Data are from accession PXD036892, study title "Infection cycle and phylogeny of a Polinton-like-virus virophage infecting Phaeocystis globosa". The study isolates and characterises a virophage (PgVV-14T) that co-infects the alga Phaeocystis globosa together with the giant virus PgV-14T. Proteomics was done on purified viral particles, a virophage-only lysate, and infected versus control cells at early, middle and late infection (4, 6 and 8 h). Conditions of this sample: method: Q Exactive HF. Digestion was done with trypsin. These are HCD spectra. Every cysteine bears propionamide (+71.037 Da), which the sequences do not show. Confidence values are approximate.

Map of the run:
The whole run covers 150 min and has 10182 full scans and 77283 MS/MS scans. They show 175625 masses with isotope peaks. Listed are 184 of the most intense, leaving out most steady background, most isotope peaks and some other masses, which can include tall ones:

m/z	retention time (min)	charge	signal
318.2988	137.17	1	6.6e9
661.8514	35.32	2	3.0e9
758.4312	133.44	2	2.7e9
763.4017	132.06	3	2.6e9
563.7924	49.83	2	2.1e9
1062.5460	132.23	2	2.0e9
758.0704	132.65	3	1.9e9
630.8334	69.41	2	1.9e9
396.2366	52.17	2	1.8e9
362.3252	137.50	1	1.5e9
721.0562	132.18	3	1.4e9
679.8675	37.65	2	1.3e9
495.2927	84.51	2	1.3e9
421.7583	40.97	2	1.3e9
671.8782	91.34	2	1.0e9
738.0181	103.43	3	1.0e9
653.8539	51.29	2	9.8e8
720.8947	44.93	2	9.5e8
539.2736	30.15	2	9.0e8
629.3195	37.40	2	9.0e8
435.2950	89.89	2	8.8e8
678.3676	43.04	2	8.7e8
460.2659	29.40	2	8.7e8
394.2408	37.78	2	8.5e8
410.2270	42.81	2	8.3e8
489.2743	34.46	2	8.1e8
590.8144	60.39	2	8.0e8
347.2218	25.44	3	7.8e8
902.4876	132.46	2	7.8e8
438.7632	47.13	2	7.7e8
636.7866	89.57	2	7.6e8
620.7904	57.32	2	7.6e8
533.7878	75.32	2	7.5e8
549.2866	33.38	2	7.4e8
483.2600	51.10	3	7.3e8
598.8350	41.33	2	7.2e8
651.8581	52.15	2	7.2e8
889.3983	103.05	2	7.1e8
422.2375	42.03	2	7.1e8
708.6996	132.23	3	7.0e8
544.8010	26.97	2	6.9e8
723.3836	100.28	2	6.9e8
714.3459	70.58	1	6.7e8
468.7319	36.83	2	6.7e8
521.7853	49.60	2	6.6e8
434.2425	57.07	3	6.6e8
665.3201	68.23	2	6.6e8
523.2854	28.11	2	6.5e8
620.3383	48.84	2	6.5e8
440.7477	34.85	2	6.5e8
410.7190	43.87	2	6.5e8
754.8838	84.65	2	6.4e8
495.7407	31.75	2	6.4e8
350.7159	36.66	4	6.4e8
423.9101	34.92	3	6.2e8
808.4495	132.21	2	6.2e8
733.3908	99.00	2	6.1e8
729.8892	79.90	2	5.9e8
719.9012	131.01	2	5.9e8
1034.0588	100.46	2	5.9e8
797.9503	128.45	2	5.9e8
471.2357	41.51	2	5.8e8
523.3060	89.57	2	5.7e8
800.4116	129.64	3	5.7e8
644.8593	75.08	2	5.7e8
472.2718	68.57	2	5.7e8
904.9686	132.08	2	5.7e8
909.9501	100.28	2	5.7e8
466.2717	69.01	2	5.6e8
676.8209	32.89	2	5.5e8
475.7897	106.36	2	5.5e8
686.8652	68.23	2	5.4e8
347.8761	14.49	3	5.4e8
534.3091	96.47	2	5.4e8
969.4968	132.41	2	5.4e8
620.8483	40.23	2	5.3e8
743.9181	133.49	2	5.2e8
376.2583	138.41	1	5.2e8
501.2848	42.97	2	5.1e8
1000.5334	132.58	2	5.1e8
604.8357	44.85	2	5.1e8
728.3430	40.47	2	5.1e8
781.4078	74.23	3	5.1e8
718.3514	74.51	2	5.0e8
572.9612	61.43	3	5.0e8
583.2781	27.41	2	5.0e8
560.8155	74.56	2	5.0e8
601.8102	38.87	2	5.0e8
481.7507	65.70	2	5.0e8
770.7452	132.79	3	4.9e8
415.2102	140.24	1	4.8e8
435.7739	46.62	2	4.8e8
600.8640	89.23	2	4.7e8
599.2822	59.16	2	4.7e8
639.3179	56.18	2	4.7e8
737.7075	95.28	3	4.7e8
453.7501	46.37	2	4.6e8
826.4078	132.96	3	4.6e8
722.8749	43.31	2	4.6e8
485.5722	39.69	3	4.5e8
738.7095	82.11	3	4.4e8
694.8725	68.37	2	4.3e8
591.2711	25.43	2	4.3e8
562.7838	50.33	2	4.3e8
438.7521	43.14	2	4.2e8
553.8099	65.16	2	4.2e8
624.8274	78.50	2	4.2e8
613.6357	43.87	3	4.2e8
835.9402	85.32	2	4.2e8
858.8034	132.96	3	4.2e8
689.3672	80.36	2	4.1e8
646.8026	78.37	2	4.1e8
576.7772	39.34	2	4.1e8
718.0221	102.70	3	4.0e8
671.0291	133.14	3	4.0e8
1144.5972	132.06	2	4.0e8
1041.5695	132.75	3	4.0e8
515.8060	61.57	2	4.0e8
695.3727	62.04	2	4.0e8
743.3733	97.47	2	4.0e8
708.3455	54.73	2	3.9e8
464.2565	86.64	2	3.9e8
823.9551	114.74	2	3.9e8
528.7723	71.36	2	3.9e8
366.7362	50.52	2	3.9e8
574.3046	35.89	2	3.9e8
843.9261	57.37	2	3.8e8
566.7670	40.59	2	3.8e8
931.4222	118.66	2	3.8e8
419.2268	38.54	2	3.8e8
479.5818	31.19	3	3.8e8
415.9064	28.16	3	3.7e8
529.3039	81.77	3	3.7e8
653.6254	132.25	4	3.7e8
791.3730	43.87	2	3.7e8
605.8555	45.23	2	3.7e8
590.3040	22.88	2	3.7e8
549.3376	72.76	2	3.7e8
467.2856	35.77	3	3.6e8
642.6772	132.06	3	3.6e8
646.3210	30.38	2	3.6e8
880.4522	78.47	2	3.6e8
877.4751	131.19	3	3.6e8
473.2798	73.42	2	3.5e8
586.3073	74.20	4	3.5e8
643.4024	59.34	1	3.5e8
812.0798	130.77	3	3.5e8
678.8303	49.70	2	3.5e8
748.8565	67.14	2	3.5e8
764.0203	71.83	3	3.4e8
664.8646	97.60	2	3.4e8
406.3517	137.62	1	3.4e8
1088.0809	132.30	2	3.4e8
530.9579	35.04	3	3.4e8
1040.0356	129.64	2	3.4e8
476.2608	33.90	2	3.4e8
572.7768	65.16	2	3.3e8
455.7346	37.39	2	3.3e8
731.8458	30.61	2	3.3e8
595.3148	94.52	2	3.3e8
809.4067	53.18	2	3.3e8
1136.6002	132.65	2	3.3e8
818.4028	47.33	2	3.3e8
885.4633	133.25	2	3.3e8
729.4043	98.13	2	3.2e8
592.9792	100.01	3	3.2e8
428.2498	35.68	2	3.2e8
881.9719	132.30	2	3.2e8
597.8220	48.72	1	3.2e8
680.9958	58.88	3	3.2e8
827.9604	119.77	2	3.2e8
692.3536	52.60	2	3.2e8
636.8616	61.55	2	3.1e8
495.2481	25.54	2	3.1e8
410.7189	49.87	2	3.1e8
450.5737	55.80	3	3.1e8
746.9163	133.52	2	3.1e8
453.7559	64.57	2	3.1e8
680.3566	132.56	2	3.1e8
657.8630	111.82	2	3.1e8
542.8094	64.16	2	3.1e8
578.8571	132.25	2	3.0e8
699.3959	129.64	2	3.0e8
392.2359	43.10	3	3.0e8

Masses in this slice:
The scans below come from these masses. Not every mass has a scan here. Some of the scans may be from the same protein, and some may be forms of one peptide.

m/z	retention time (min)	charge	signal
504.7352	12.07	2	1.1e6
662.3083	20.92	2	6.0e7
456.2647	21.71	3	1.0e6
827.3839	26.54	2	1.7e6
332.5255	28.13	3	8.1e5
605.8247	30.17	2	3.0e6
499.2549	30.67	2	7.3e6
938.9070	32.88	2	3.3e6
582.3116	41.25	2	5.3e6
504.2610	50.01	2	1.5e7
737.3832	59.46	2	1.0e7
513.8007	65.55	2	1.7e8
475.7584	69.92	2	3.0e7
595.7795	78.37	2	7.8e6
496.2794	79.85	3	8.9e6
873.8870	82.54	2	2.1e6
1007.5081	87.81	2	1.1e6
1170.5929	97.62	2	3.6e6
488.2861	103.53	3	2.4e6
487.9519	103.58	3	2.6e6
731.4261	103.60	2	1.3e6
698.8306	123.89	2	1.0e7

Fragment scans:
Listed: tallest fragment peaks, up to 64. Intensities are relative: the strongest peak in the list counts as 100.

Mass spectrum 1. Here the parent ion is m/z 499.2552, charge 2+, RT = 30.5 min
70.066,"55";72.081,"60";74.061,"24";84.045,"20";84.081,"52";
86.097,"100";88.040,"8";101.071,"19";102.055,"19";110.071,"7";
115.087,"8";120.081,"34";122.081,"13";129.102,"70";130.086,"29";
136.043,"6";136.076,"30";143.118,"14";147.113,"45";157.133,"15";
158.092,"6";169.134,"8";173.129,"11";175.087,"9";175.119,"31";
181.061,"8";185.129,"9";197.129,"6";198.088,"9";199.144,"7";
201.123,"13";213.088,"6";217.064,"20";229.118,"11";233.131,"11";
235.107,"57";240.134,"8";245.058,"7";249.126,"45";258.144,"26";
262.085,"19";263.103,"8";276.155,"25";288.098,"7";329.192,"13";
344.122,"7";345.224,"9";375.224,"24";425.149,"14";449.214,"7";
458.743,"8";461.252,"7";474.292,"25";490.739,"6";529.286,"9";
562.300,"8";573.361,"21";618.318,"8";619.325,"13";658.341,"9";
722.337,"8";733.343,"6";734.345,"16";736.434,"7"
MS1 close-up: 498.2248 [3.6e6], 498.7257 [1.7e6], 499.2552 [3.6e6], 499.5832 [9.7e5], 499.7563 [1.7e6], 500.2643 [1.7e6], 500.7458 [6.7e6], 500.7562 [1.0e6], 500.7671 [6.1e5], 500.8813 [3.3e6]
Match: M[+15.9949]NYVVVEK
Match confidence: 0.99
Ion assignments:
147.113: y1
276.155: y2
375.224: y3
474.292: y4
573.361: y5
262.085: b2
425.149: b3
129.102: y1-18
130.086: y1-17
258.144: y2-18
198.088: b2-64
245.058: b2-17
490.739: precursor-17^2
72.081: imm. V
84.045: imm. E-18
84.081: imm. K-17
102.055: imm. E
136.076: imm. Y

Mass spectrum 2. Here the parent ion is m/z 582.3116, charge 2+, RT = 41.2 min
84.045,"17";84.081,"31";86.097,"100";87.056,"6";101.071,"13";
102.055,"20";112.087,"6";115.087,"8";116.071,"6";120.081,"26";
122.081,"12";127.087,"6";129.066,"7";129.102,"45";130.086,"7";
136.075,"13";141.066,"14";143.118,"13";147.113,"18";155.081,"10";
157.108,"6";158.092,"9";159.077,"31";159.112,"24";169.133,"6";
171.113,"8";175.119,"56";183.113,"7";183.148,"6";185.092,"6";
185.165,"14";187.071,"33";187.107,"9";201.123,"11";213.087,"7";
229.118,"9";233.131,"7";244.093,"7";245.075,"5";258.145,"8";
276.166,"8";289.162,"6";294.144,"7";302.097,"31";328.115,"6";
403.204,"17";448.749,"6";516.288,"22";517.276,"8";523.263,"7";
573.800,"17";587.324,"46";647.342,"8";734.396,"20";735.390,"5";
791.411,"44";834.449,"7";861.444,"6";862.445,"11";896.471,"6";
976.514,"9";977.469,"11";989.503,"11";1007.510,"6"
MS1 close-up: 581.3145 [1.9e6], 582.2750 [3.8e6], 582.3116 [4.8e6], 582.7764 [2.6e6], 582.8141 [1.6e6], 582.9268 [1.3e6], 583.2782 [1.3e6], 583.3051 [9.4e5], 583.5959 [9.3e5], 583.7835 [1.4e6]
Match: RLTFENVER
Match confidence: 0.90
Ion assignments:
175.119: y1
517.276: y4
1007.510: y8
647.342: b5
989.503: b8
157.108: y1-18
158.092: y1-17
573.800: precursor-17^2
84.045: imm. E-18
86.097: imm. L/I
87.056: imm. N
102.055: imm. E
112.087: imm. R-17
120.081: imm. F
Probable second peptide in the scan: GEDAGFAINGGR, 2+, precursor 582.28. Ions: b2 187.071, y3 289.162, b3 302.097, y4 403.204, y5 516.288, y6 587.324, y7 734.396, y8 791.411

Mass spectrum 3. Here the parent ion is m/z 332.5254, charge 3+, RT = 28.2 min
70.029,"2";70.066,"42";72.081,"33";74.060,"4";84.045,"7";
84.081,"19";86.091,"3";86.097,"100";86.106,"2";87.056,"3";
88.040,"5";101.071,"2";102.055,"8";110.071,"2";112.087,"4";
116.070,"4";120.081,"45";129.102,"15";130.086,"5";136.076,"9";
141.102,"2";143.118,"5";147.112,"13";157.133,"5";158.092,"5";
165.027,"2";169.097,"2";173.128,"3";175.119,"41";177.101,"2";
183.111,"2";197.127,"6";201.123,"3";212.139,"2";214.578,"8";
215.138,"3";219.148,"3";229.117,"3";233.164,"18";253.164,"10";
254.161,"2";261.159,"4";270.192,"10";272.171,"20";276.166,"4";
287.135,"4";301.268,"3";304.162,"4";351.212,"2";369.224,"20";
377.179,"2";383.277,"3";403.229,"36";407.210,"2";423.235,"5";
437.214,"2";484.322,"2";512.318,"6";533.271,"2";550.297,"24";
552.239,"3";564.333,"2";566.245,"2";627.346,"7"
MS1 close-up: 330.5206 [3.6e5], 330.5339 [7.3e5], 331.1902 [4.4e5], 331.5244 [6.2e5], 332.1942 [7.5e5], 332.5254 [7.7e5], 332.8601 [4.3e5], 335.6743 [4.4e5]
Match: LRIEDPPR
Match confidence: 0.99
Ion assignments:
175.119: y1
272.171: y2
369.224: y3
270.192: b2
383.277: b3
512.318: b4
627.346: b5
158.092: y1-17
254.161: y2-18
351.212: y3-18
253.164: b2-17
484.322: a4
70.066: imm. P
84.045: imm. E-18
86.097: imm. L/I
88.040: imm. D
102.055: imm. E
112.087: imm. R-17

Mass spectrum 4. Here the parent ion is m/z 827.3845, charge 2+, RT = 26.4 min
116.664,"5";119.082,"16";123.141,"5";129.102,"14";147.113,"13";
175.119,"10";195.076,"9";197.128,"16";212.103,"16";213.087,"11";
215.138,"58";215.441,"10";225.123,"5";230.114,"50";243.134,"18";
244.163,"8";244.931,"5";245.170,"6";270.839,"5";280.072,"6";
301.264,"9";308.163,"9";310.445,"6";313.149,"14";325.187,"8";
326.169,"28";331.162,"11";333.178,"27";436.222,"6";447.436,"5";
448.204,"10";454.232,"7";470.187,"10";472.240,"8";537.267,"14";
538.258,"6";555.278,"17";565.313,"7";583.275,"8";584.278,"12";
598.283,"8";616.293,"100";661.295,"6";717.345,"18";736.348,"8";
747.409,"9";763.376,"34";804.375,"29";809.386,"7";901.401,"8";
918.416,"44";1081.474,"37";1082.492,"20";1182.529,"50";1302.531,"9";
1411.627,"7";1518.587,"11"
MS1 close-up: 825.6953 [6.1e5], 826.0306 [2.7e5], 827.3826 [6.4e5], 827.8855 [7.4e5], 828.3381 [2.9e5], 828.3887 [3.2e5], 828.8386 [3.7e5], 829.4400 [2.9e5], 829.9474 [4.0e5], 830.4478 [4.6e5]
Match: EITQTYNSTPADGEK
Match confidence: 0.99
Ion assignments:
147.113: y1
333.178: y3
448.204: y4
616.293: y6
717.345: y7
804.375: y8
918.416: y9
1081.474: y10
1182.529: y11
1411.627: y13
243.134: b2
472.240: b4
736.348: b6
129.102: y1-18
598.283: y6-18
225.123: b2-18
326.169: b3-18
454.232: b4-18
555.278: b5-18
215.138: a2
212.103: internal-TQ-18
230.114: internal-TQ
313.149: internal-TQT-18
331.162: internal-TQT
470.187: internal-PADGE

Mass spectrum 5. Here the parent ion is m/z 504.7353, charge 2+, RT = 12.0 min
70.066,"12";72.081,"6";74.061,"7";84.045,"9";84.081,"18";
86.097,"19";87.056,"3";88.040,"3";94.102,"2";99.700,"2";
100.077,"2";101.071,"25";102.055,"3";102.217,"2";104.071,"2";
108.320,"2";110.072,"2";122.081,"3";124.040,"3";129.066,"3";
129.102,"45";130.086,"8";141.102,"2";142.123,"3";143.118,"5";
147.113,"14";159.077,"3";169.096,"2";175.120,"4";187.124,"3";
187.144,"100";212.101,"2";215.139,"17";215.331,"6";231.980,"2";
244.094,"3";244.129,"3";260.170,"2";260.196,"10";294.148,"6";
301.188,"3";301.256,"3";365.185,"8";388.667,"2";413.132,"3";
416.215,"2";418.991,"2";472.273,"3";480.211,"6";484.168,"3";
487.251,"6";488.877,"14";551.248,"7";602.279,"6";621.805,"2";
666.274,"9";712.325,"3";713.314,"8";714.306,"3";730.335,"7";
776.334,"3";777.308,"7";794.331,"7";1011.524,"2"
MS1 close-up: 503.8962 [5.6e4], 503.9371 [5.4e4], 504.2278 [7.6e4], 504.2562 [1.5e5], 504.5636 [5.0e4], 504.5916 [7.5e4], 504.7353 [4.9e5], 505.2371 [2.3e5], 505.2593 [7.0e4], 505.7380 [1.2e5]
Match: TLQDADAM[+15.9949]K
Match confidence: 0.99
Ion assignments:
147.113: y1
294.148: y2
365.185: y3
480.211: y4
551.248: y5
666.274: y6
794.331: y7
215.139: b2
129.102: y1-18
130.086: y1-17
301.188: y3-64
416.215: y4-64
487.251: y5-64
602.279: y6-64
730.335: y7-64
777.308: y7-17
388.667: y7-18^2
74.061: a1
187.144: a2
244.094: internal-QD
84.045: imm. Q-17
84.081: imm. K-17
86.097: imm. L/I
88.040: imm. D
101.071: imm. Q

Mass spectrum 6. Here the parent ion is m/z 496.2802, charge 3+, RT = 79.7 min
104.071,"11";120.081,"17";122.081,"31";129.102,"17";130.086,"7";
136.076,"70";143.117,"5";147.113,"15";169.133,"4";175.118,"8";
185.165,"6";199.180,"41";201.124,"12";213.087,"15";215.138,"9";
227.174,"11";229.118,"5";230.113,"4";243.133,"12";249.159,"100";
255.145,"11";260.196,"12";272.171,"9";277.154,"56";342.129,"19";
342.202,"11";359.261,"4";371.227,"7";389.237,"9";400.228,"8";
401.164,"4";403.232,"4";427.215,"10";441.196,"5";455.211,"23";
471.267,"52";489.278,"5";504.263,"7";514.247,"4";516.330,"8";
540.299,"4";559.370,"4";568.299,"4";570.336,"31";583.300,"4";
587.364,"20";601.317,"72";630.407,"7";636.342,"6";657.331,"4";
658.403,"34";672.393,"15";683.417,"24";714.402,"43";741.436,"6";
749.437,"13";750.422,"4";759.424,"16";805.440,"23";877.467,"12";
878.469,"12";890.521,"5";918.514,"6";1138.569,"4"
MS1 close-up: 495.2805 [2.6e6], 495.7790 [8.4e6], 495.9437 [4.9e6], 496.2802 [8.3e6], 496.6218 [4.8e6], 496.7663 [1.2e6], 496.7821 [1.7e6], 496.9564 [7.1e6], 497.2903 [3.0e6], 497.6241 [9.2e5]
Match: not identified
Some peaks fit a peptide that may have been co-isolated: RVFLAAM[+15.9949]LVAQPR, 3+, precursor 496.62. Ions: y1 175.118, y2 272.171, y3 400.228, y4 471.267, b4 516.330, y5 570.336, b5 587.364, b6 658.403, y6 683.417, b7 805.440

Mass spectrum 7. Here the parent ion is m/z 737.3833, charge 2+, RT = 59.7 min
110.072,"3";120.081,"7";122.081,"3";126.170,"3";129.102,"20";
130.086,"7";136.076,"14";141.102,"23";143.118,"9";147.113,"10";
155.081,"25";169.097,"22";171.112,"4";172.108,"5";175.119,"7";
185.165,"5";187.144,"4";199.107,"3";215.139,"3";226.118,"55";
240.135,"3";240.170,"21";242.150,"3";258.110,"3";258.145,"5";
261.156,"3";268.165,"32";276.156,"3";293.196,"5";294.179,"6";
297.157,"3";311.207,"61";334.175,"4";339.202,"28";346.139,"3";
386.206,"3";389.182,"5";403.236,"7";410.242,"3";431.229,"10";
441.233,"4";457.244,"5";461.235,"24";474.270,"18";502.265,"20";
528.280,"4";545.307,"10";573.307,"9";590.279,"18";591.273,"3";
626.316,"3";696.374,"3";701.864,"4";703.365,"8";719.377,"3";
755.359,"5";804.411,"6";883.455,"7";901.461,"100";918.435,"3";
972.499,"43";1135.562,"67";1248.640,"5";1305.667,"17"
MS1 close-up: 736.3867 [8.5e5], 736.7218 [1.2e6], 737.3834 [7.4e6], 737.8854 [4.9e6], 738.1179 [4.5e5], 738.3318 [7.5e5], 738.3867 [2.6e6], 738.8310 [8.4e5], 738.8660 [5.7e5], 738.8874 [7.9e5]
Match: APGIYAPTIEGQEK
Match confidence: 0.99
Ion assignments:
147.113: y1
276.156: y2
461.235: y4
590.279: y5
703.365: y6
804.411: y7
901.461: y8
972.499: y9
1135.562: y10
1248.640: y11
1305.667: y12
701.864: y13^2
169.097: b2
226.118: b3
339.202: b4
502.265: b5
573.307: b6
129.102: y1-18
130.086: y1-17
258.145: y2-18
386.206: y3-18
883.455: y8-18
141.102: a2
311.207: a4
474.270: a5
545.307: a6
143.118: internal-GI-28
155.081: internal-PG
171.112: internal-GI
187.144: internal-TI-28
199.107: internal-PT
215.139: internal-TI
258.110: internal-QE
268.165: internal-PGI
334.175: internal-GIY
431.229: internal-PGIY
441.233: internal-PTIE
626.316: internal-PTIEGQ
136.076: imm. Y

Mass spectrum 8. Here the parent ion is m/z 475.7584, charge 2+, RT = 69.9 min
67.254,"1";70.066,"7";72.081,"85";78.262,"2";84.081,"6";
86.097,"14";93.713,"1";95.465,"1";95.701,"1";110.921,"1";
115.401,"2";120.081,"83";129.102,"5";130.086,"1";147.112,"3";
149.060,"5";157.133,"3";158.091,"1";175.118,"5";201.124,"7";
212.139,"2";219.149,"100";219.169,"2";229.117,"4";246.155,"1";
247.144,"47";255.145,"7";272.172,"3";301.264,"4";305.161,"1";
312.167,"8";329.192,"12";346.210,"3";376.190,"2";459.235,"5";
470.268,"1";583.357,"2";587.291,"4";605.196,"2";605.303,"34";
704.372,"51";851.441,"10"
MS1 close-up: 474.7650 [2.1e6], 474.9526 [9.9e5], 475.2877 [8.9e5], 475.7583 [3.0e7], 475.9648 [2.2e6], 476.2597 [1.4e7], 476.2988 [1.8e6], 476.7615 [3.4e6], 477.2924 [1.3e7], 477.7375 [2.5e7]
Match: VFVEFGPR
Match confidence: 0.99
Ion assignments:
175.118: y1
272.172: y2
329.192: y3
605.303: y5
704.372: y6
851.441: y7
247.144: b2
346.210: b3
158.091: y1-17
255.145: y2-17
312.167: y3-17
459.235: y4-17
587.291: y5-18
219.149: a2
201.124: internal-VE-28
229.117: internal-VE
70.066: imm. P
72.081: imm. V
120.081: imm. F

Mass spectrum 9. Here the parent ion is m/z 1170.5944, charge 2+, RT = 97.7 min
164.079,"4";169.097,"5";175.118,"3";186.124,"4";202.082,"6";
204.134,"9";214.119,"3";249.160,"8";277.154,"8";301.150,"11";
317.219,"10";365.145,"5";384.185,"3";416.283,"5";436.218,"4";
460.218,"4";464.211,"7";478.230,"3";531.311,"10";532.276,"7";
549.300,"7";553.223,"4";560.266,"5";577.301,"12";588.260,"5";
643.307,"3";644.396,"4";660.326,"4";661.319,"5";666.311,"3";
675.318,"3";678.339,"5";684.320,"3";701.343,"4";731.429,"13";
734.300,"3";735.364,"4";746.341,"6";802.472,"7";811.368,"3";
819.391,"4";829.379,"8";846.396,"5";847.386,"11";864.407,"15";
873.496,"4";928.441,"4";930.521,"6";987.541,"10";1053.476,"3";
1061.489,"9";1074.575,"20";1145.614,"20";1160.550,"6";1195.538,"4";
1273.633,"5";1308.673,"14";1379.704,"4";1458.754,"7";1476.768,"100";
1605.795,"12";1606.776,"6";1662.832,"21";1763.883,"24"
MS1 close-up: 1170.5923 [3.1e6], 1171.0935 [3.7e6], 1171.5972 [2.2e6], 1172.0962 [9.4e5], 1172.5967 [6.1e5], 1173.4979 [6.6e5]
Match: no confident match

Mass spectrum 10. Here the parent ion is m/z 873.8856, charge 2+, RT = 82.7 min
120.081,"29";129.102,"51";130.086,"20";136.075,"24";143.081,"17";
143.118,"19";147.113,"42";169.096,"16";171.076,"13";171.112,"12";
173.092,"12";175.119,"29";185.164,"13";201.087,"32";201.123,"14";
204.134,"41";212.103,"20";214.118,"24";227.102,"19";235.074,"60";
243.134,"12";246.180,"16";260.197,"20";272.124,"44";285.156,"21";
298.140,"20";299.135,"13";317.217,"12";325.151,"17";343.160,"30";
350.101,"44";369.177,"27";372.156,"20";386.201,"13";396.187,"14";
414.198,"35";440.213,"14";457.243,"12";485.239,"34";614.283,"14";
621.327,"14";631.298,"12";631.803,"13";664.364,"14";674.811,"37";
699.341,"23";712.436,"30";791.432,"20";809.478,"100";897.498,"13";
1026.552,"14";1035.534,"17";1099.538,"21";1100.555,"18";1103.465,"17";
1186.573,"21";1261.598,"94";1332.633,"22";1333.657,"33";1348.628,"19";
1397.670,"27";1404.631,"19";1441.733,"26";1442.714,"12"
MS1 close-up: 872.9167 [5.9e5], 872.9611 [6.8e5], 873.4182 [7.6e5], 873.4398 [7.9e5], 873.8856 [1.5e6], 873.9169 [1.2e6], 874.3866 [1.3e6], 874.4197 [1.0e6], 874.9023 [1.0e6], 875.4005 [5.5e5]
Match: M[+15.9949]SDPNSGGSSFSM[+15.9949]LLGK
Match confidence: 0.99
Ion assignments:
147.113: y1
204.134: y2
317.217: y3
664.364: y6
1099.538: y11
1186.573: y12
1397.670: y14
699.341: y14^2
235.074: b2
350.101: b3
129.102: y1-18
130.086: y1-17
171.076: b2-64
299.135: internal-PNS
120.081: imm. F

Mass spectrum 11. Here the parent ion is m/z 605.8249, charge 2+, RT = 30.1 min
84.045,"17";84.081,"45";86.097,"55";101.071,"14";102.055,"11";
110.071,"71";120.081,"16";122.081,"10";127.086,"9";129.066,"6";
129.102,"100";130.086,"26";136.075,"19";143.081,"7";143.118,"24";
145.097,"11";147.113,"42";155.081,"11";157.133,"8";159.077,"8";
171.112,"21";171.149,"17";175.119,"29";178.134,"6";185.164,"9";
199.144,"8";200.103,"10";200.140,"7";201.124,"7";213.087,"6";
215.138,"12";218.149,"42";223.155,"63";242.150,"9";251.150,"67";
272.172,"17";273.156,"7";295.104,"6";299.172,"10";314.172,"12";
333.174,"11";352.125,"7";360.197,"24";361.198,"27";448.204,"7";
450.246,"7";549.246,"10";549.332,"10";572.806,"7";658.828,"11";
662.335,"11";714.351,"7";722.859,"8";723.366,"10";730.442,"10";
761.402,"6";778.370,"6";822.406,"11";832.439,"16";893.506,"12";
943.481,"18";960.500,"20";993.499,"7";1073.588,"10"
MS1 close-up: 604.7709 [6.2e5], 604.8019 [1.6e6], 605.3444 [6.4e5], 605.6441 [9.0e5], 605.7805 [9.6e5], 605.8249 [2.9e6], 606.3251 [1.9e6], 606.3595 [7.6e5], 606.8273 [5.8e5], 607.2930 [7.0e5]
Match: HLQAVLTDDAK
Match confidence: 0.99
Ion assignments:
147.113: y1
218.149: y2
333.174: y3
448.204: y4
549.246: y5
662.335: y6
761.402: y7
832.439: y8
960.500: y9
1073.588: y10
251.150: b2
450.246: b4
993.499: b9
129.102: y1-18
130.086: y1-17
200.140: y2-18
201.124: y2-17
943.481: y9-17
361.198: b3-18
223.155: a2
143.118: internal-AV-28
171.112: internal-AV
200.103: internal-QA
215.138: internal-LT
242.150: internal-LQ
299.172: internal-QAV
84.045: imm. Q-17
84.081: imm. K-17
86.097: imm. L/I
101.071: imm. Q
110.071: imm. H

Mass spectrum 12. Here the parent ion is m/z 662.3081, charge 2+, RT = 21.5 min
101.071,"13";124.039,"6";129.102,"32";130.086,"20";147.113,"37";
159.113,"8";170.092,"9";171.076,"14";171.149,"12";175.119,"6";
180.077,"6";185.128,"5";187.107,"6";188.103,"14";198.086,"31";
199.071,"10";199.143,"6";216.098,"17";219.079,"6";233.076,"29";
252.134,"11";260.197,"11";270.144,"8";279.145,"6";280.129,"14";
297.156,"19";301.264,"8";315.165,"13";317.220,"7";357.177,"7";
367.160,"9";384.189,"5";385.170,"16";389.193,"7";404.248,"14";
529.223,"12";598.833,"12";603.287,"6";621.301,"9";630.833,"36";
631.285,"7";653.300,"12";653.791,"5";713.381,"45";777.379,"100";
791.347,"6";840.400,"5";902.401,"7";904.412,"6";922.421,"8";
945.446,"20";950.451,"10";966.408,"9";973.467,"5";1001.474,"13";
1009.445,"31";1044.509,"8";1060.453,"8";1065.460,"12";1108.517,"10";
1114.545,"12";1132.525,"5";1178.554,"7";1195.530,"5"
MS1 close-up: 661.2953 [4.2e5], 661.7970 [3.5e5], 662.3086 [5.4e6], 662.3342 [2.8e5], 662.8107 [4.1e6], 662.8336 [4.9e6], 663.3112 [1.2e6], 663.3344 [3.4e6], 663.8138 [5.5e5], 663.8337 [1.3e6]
Match: QSVSEPM[+31.9898]ESGLK
Match confidence: 0.85
Lower-ranked matches: something unlisted, 0.15
Ion assignments:
147.113: y1
260.197: y2
317.220: y3
404.248: y4
922.421: y8
1009.445: y9
1108.517: y10
1195.530: y11
216.098: b2
315.165: b3
129.102: y1-18
130.086: y1-17
904.412: y8-18
198.086: b2-18
199.071: b2-17
297.156: b3-18
384.189: b4-18
385.170: b4-17
101.071: a1
188.103: a2
653.300: precursor-18^2
653.791: precursor-17^2

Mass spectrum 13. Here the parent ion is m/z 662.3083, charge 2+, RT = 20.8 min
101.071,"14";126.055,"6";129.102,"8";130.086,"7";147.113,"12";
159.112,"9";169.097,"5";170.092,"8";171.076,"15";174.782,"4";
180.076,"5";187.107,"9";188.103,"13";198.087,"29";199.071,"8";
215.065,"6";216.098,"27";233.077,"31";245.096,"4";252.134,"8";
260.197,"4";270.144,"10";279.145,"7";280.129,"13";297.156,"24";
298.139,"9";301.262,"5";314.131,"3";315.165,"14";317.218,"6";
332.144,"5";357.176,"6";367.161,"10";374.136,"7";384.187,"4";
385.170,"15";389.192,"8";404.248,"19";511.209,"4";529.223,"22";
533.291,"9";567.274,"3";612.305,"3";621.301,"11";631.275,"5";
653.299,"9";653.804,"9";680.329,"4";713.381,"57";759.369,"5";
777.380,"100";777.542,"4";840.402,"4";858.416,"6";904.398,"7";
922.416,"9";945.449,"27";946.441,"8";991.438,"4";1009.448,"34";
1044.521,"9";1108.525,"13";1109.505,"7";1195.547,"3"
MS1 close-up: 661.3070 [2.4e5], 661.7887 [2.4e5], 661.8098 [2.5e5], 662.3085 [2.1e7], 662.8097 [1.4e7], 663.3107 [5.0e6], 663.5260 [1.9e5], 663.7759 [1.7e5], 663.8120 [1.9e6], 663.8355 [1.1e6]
Match: unassigned

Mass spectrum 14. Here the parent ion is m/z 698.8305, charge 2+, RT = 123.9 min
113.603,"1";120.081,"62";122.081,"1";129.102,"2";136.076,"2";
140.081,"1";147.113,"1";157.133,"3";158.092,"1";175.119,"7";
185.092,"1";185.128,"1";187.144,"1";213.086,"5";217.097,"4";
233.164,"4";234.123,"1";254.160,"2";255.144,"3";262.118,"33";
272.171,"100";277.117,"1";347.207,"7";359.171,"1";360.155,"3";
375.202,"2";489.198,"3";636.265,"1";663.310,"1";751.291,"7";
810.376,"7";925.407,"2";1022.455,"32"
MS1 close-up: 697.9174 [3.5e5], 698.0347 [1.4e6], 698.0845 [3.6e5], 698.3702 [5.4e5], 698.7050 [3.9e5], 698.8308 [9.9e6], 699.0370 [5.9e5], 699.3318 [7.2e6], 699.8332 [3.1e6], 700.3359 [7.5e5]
Match: GGFIPDFEFDPR
Match confidence: 0.99
Ion assignments:
175.119: y1
272.171: y2
663.310: y5
810.376: y6
925.407: y7
1022.455: y8
262.118: b3
375.202: b4
158.092: y1-17
254.160: y2-18
255.144: y2-17
234.123: a3
347.207: a4
185.092: internal-PD-28
213.086: internal-PD
277.117: internal-FE
360.155: internal-PDF
489.198: internal-PDFE
636.265: internal-PDFEF
751.291: internal-PDFEFD
120.081: imm. F

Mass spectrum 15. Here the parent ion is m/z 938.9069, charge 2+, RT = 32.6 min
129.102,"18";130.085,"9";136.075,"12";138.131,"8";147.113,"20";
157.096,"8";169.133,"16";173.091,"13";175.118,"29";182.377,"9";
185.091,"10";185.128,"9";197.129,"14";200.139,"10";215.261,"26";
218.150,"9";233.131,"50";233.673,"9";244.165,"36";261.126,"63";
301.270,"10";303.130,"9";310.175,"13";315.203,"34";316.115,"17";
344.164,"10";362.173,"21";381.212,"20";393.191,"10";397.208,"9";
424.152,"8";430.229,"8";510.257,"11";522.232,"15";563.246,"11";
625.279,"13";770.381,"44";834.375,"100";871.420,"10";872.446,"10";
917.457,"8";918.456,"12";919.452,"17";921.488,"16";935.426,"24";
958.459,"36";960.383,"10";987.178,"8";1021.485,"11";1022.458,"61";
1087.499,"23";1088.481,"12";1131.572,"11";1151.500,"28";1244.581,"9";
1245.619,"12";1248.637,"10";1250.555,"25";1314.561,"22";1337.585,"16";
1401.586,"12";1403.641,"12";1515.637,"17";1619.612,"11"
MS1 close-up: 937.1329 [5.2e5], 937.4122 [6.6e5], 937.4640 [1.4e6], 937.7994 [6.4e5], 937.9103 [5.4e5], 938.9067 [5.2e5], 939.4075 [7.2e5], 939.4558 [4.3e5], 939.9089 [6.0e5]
Match: M[+15.9949]LTNSYESTPSQEAM[+15.9949]R
Match confidence: 0.99
Ion assignments:
175.118: y1
393.191: y3
522.232: y4
834.375: y7
935.426: y8
1022.458: y9
1151.500: y10
1314.561: y11
1401.586: y12
1515.637: y13
261.126: b2
362.173: b3
563.246: b5
770.381: y7-64
871.420: y8-64
958.459: y9-64
1087.499: y10-64
1250.555: y11-64
197.129: b2-64
344.164: b3-18
233.131: a2
157.096: internal-PS-28
185.091: internal-PS
303.130: internal-TNS
136.075: imm. Y

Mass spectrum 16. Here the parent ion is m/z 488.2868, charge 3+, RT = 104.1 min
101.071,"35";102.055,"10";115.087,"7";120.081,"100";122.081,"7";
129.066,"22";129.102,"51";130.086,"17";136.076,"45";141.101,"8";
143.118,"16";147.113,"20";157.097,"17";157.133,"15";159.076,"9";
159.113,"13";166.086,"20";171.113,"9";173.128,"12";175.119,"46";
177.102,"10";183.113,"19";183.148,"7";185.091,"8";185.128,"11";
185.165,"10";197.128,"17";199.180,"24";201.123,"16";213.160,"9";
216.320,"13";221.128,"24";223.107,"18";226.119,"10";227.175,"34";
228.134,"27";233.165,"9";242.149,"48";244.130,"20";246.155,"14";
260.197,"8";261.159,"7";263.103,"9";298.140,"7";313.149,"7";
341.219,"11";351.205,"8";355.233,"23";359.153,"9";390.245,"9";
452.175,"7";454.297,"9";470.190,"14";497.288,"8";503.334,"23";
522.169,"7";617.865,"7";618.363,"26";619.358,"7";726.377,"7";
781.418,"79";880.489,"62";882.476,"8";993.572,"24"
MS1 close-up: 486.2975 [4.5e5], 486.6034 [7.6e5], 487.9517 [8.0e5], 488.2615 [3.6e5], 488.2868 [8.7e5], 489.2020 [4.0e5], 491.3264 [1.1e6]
Match: GAVGALLVYDISKR selected as M+1
Match confidence: 0.99
Ion assignments:
175.119: y1
390.245: y3
503.334: y4
618.363: y5
781.418: y6
880.489: y7
993.572: y8
497.288: y8^2
617.865: y11^2
129.066: b2
228.134: b3
101.071: a2
242.149: internal-GAL
341.219: internal-VGAL
355.233: internal-GALL
136.076: imm. Y

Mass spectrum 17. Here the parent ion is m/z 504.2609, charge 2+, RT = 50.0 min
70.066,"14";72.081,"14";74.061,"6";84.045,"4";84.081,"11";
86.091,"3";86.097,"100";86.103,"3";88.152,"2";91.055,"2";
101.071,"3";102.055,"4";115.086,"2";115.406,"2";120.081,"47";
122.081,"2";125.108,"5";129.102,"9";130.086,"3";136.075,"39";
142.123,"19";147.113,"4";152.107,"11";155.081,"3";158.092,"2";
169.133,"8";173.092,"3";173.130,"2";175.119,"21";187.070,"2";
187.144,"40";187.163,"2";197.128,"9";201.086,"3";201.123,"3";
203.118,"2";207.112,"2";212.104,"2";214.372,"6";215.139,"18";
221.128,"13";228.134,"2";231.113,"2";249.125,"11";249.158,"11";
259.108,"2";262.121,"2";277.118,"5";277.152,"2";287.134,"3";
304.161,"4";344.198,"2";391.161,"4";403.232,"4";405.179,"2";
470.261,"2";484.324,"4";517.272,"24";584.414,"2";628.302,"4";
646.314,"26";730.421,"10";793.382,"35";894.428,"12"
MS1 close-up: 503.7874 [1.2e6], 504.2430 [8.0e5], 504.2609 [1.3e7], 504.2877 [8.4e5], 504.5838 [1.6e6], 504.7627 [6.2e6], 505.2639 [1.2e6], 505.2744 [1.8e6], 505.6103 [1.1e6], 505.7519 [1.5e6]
Match: LTFENVER
Match confidence: 0.99
Ion assignments:
175.119: y1
304.161: y2
403.232: y3
517.272: y4
646.314: y5
793.382: y6
894.428: y7
215.139: b2
158.092: y1-17
287.134: y2-17
628.302: y5-18
197.128: b2-18
344.198: b3-18
187.144: a2
221.128: internal-TF-28
231.113: internal-TF-18
249.125: internal-TF
259.108: internal-FE-18
277.118: internal-FE
391.161: internal-FEN
72.081: imm. V
74.061: imm. T
84.045: imm. E-18
86.097: imm. L/I
102.055: imm. E
120.081: imm. F

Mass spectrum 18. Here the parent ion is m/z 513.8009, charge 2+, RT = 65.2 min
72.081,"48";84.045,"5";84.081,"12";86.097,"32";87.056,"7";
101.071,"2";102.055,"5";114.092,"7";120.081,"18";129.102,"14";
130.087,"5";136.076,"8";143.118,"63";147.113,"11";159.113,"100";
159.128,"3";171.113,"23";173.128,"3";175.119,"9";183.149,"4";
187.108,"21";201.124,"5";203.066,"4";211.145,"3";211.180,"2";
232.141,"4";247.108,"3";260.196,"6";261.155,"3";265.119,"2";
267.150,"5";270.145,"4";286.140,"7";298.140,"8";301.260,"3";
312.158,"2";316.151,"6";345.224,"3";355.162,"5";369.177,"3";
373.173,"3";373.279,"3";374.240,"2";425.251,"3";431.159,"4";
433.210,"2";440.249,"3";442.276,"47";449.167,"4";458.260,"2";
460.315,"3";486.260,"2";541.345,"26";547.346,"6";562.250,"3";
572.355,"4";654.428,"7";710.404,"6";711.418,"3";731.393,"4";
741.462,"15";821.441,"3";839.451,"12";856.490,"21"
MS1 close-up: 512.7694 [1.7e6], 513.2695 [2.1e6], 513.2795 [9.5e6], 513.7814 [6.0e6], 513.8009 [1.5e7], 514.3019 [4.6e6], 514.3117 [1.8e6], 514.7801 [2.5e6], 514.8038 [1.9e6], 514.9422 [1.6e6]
Match: not identified

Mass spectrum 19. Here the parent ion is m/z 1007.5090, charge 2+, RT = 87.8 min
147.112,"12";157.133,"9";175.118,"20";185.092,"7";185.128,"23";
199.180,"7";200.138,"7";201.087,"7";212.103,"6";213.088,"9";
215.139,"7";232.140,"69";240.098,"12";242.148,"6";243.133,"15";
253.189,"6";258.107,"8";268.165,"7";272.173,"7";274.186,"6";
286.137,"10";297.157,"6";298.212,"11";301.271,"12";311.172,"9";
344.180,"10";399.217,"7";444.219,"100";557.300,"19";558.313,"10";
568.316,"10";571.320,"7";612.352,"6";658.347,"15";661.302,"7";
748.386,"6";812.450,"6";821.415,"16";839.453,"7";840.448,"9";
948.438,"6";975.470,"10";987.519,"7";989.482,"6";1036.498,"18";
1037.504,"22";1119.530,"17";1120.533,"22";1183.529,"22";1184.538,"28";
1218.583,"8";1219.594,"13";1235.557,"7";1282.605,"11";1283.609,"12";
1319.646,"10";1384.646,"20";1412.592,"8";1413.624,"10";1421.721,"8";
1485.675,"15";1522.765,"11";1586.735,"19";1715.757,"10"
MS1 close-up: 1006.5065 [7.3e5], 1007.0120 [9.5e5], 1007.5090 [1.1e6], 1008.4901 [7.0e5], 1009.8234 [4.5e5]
Match: LALETTTVM[+15.9949]SQ[+0.9840]YTLPDGR selected as M+1
Match confidence: 0.60
Lower-ranked matches: LALETTTVM[+15.9949]SQYTLPDGR selected as M+2, 0.30
Ion assignments, assuming the first:
175.118: y1
232.140: y2
444.219: y4
557.300: y5
658.347: y6
821.415: y7
1037.504: y9
1184.538: y10
1283.609: y11
1384.646: y12
1485.675: y13
1586.735: y14
1715.757: y15
185.128: b2
298.212: b3
1219.594: y11-64
157.133: a2
185.092: internal-PD-28
213.088: internal-PD
215.139: internal-TL
243.133: internal-LE
344.180: internal-LET

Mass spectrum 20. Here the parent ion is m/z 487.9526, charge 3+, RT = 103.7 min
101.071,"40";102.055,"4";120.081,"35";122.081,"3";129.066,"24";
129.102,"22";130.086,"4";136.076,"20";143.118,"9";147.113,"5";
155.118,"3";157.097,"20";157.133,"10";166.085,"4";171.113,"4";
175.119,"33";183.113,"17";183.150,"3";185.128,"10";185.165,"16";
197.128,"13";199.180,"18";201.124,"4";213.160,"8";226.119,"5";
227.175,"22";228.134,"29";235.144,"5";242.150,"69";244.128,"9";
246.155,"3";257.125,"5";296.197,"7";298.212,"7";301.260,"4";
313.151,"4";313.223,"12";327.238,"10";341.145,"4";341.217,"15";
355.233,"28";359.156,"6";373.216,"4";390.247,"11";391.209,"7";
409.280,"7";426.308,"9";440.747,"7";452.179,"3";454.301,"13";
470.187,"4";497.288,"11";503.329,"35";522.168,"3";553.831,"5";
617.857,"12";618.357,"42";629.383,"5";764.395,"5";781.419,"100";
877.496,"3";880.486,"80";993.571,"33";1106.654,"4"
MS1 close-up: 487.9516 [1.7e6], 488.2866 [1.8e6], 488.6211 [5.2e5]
Match: GAVGALLVYDISKR
Match confidence: 0.99
Ion assignments:
175.119: y1
390.247: y3
503.329: y4
618.357: y5
781.419: y6
391.209: y6^2
880.486: y7
440.747: y7^2
993.571: y8
497.288: y8^2
1106.654: y9
553.831: y9^2
617.857: y11^2
129.066: b2
228.134: b3
373.216: y3-17
764.395: y6-17
101.071: a2
129.102: internal-VG-28
143.118: internal-AV-28
157.097: internal-VG
157.133: internal-AL-28
171.113: internal-AV
183.113: internal-IS-18
185.128: internal-AL
185.165: internal-LV-28
199.180: internal-LL-28
201.124: internal-IS
213.160: internal-LV
227.175: internal-LL
242.150: internal-GAL
298.212: internal-ALL
341.217: internal-VGAL
355.233: internal-GALL
136.076: imm. Y

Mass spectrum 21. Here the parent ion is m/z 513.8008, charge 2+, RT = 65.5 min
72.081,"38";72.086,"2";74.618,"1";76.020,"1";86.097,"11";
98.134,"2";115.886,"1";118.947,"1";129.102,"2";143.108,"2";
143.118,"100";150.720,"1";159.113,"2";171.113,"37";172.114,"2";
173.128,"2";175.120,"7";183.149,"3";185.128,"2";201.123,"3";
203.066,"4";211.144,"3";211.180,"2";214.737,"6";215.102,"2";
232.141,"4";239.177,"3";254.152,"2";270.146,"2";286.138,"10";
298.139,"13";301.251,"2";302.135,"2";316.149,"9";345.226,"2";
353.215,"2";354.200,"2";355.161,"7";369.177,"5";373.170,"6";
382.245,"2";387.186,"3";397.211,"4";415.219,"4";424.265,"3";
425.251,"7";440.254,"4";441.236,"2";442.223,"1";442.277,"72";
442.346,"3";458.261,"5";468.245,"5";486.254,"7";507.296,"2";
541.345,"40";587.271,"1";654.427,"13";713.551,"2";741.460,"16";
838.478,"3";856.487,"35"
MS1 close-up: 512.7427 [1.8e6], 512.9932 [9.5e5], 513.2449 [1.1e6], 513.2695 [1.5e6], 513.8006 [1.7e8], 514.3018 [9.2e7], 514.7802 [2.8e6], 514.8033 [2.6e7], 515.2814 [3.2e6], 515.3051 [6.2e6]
Match: not identified

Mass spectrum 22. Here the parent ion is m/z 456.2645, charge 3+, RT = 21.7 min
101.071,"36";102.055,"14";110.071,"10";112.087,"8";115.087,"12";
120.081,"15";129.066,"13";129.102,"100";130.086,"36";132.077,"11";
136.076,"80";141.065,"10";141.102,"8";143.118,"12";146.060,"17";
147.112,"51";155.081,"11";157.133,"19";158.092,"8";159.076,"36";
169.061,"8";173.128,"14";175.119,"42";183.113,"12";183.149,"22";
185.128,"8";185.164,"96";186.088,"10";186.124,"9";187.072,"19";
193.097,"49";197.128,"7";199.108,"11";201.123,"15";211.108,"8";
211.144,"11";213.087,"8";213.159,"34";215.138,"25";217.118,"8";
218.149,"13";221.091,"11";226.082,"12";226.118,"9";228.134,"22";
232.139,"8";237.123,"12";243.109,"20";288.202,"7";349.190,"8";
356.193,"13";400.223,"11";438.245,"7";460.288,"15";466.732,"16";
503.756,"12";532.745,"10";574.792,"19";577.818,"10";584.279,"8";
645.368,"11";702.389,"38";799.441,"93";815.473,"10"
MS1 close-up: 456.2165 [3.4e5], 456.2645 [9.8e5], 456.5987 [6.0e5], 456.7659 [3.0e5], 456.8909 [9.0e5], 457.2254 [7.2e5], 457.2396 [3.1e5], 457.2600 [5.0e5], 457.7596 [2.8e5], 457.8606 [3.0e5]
Match: IVLNQPGGQGAGKK
Match confidence: 0.90
Ion assignments:
147.112: y1
460.288: y5
645.368: y7
702.389: y8
799.441: y9
400.223: y9^2
577.818: y12^2
213.159: b2
129.102: y1-18
130.086: y1-17
185.164: a2
186.088: internal-GAG
243.109: internal-GGQ
356.193: internal-LNQ
101.071: imm. Q

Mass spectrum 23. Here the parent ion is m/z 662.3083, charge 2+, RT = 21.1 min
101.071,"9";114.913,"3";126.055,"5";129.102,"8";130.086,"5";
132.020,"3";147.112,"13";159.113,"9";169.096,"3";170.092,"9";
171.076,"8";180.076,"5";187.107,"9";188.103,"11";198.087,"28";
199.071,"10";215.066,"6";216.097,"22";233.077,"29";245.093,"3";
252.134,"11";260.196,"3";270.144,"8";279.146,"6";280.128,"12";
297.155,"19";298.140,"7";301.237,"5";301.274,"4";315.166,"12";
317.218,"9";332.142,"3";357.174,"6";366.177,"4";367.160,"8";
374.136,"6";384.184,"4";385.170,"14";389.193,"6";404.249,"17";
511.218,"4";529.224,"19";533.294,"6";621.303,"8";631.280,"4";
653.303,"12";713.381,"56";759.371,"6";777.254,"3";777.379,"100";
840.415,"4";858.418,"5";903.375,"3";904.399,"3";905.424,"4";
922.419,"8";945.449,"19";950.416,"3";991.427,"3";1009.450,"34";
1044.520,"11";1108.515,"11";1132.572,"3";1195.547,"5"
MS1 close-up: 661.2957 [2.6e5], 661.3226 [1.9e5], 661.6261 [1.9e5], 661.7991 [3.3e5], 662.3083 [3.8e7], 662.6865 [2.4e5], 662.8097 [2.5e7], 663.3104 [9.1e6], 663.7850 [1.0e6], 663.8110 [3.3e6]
Same precursor as scan 12 and at about the same time. Shared peaks include that scan's y1, y2, y3, y4, y8, y9, y10 and y11.
Match: QSVSEPM[+31.9898]ESGLK
Match confidence: 0.85
Lower-ranked matches: something unlisted, 0.15
Ion assignments:
147.112: y1
260.196: y2
317.218: y3
404.249: y4
533.294: y5
922.419: y8
1009.450: y9
1108.515: y10
1195.547: y11
216.097: b2
315.166: b3
129.102: y1-18
130.086: y1-17
904.399: y8-18
198.087: b2-18
199.071: b2-17
297.155: b3-18
298.140: b3-17
384.184: b4-18
385.170: b4-17
101.071: a1
188.103: a2
653.303: precursor-18^2

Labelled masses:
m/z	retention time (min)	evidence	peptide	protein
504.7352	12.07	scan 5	TLQDADAM[+15.9949]K	ATP synthase subunit alpha (A0A7S0HS29)
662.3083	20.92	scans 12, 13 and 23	QSVSEPM[+31.9898]ESGLK	ATP synthase subunit alpha (A0A7S0HS29)
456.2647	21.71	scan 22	IVLNQPGGQGAGKK	Ras-related protein Rab-11A (A0A7S0HF93)
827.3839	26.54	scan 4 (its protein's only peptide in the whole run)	EITQTYNSTPADGEK	Core Histone H2A/H2B/H3 domain-containing protein (A0A7S0ES51) (rests on one peptide)
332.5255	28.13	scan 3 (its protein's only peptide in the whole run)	LRIEDPPR	Actin-related protein 2 (A0A7S0ES19) (rests on one peptide)
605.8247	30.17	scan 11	HLQAVLTDDAK	Ras-related protein Rab-11A (A0A7S0HF93)
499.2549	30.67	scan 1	M[+15.9949]NYVVVEK	Ketosynthase family 3 (KS3) domain-containing protein (A0A7S0E519)
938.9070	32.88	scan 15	M[+15.9949]LTNSYESTPSQEAM[+15.9949]R	Cell division cycle 5-like protein (A0A7S0I1J8)
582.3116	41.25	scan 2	RLTFENVER	Ras-related protein Rab-11A (A0A7S0HF93)
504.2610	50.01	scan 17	LTFENVER	Ras-related protein Rab-11A (A0A7S0HF93)
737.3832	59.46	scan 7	APGIYAPTIEGQEK	Ketosynthase family 3 (KS3) domain-containing protein (A0A7S0E519)
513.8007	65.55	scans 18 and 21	unknown	-
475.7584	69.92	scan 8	VFVEFGPR	Ketosynthase family 3 (KS3) domain-containing protein (A0A7S0E519)
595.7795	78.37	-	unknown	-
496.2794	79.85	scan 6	unknown	-
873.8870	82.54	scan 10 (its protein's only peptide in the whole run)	M[+15.9949]SDPNSGGSSFSM[+15.9949]LLGK	Peptidylprolyl isomerase (A0A7S0NF87) (rests on one peptide)
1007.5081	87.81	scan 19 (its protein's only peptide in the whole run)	LALETTTVM[+15.9949]SQ[+0.9840]YTLPDGR selected as M+1 (uncertain)	Actin-related protein 2 (A0A7S0ES19) (rests on one peptide)
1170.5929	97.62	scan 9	unknown	-
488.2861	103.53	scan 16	GAVGALLVYDISKR selected as M+1	Ras-related protein Rab-11A (A0A7S0HF93)
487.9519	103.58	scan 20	GAVGALLVYDISKR	Ras-related protein Rab-11A (A0A7S0HF93)
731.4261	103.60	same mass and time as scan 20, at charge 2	GAVGALLVYDISKR	Ras-related protein Rab-11A (A0A7S0HF93)
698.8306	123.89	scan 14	GGFIPDFEFDPR	Ketosynthase family 3 (KS3) domain-containing protein (A0A7S0E519)

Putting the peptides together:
- Scans 1, 7, 8 and 14: 4 peptides of Ketosynthase family 3 (KS3) domain-containing protein (PANT1444_LOCUS3991, A0A7S0E519, Phaeocystis antarctica). These scans cover residues 134-145, 207-214, 374-387 and 959-966 of its 1156 residues.
- Scans 2, 11, 16, 17, 20 and 22: 5 peptides of Ras-related protein Rab-11A (PANT1444_LOCUS3461, A0A7S0HF93, Phaeocystis antarctica). These scans cover residues 95-116, 142-152 and 208-221 of its 226 residues.
- Scans 3 and 19: 2 peptides of Actin-related protein 2 (PANT1444_LOCUS11804, A0A7S0ES19, Phaeocystis antarctica). These scans cover residues 229-246 and 338-345 of its 386 residues.
- Scans 5, 12 and 23: 2 peptides of ATP synthase subunit alpha (PANT1444_LOCUS12578, A0A7S0HS29, Phaeocystis antarctica). These scans cover residues 192-203 and 271-279 of its 565 residues.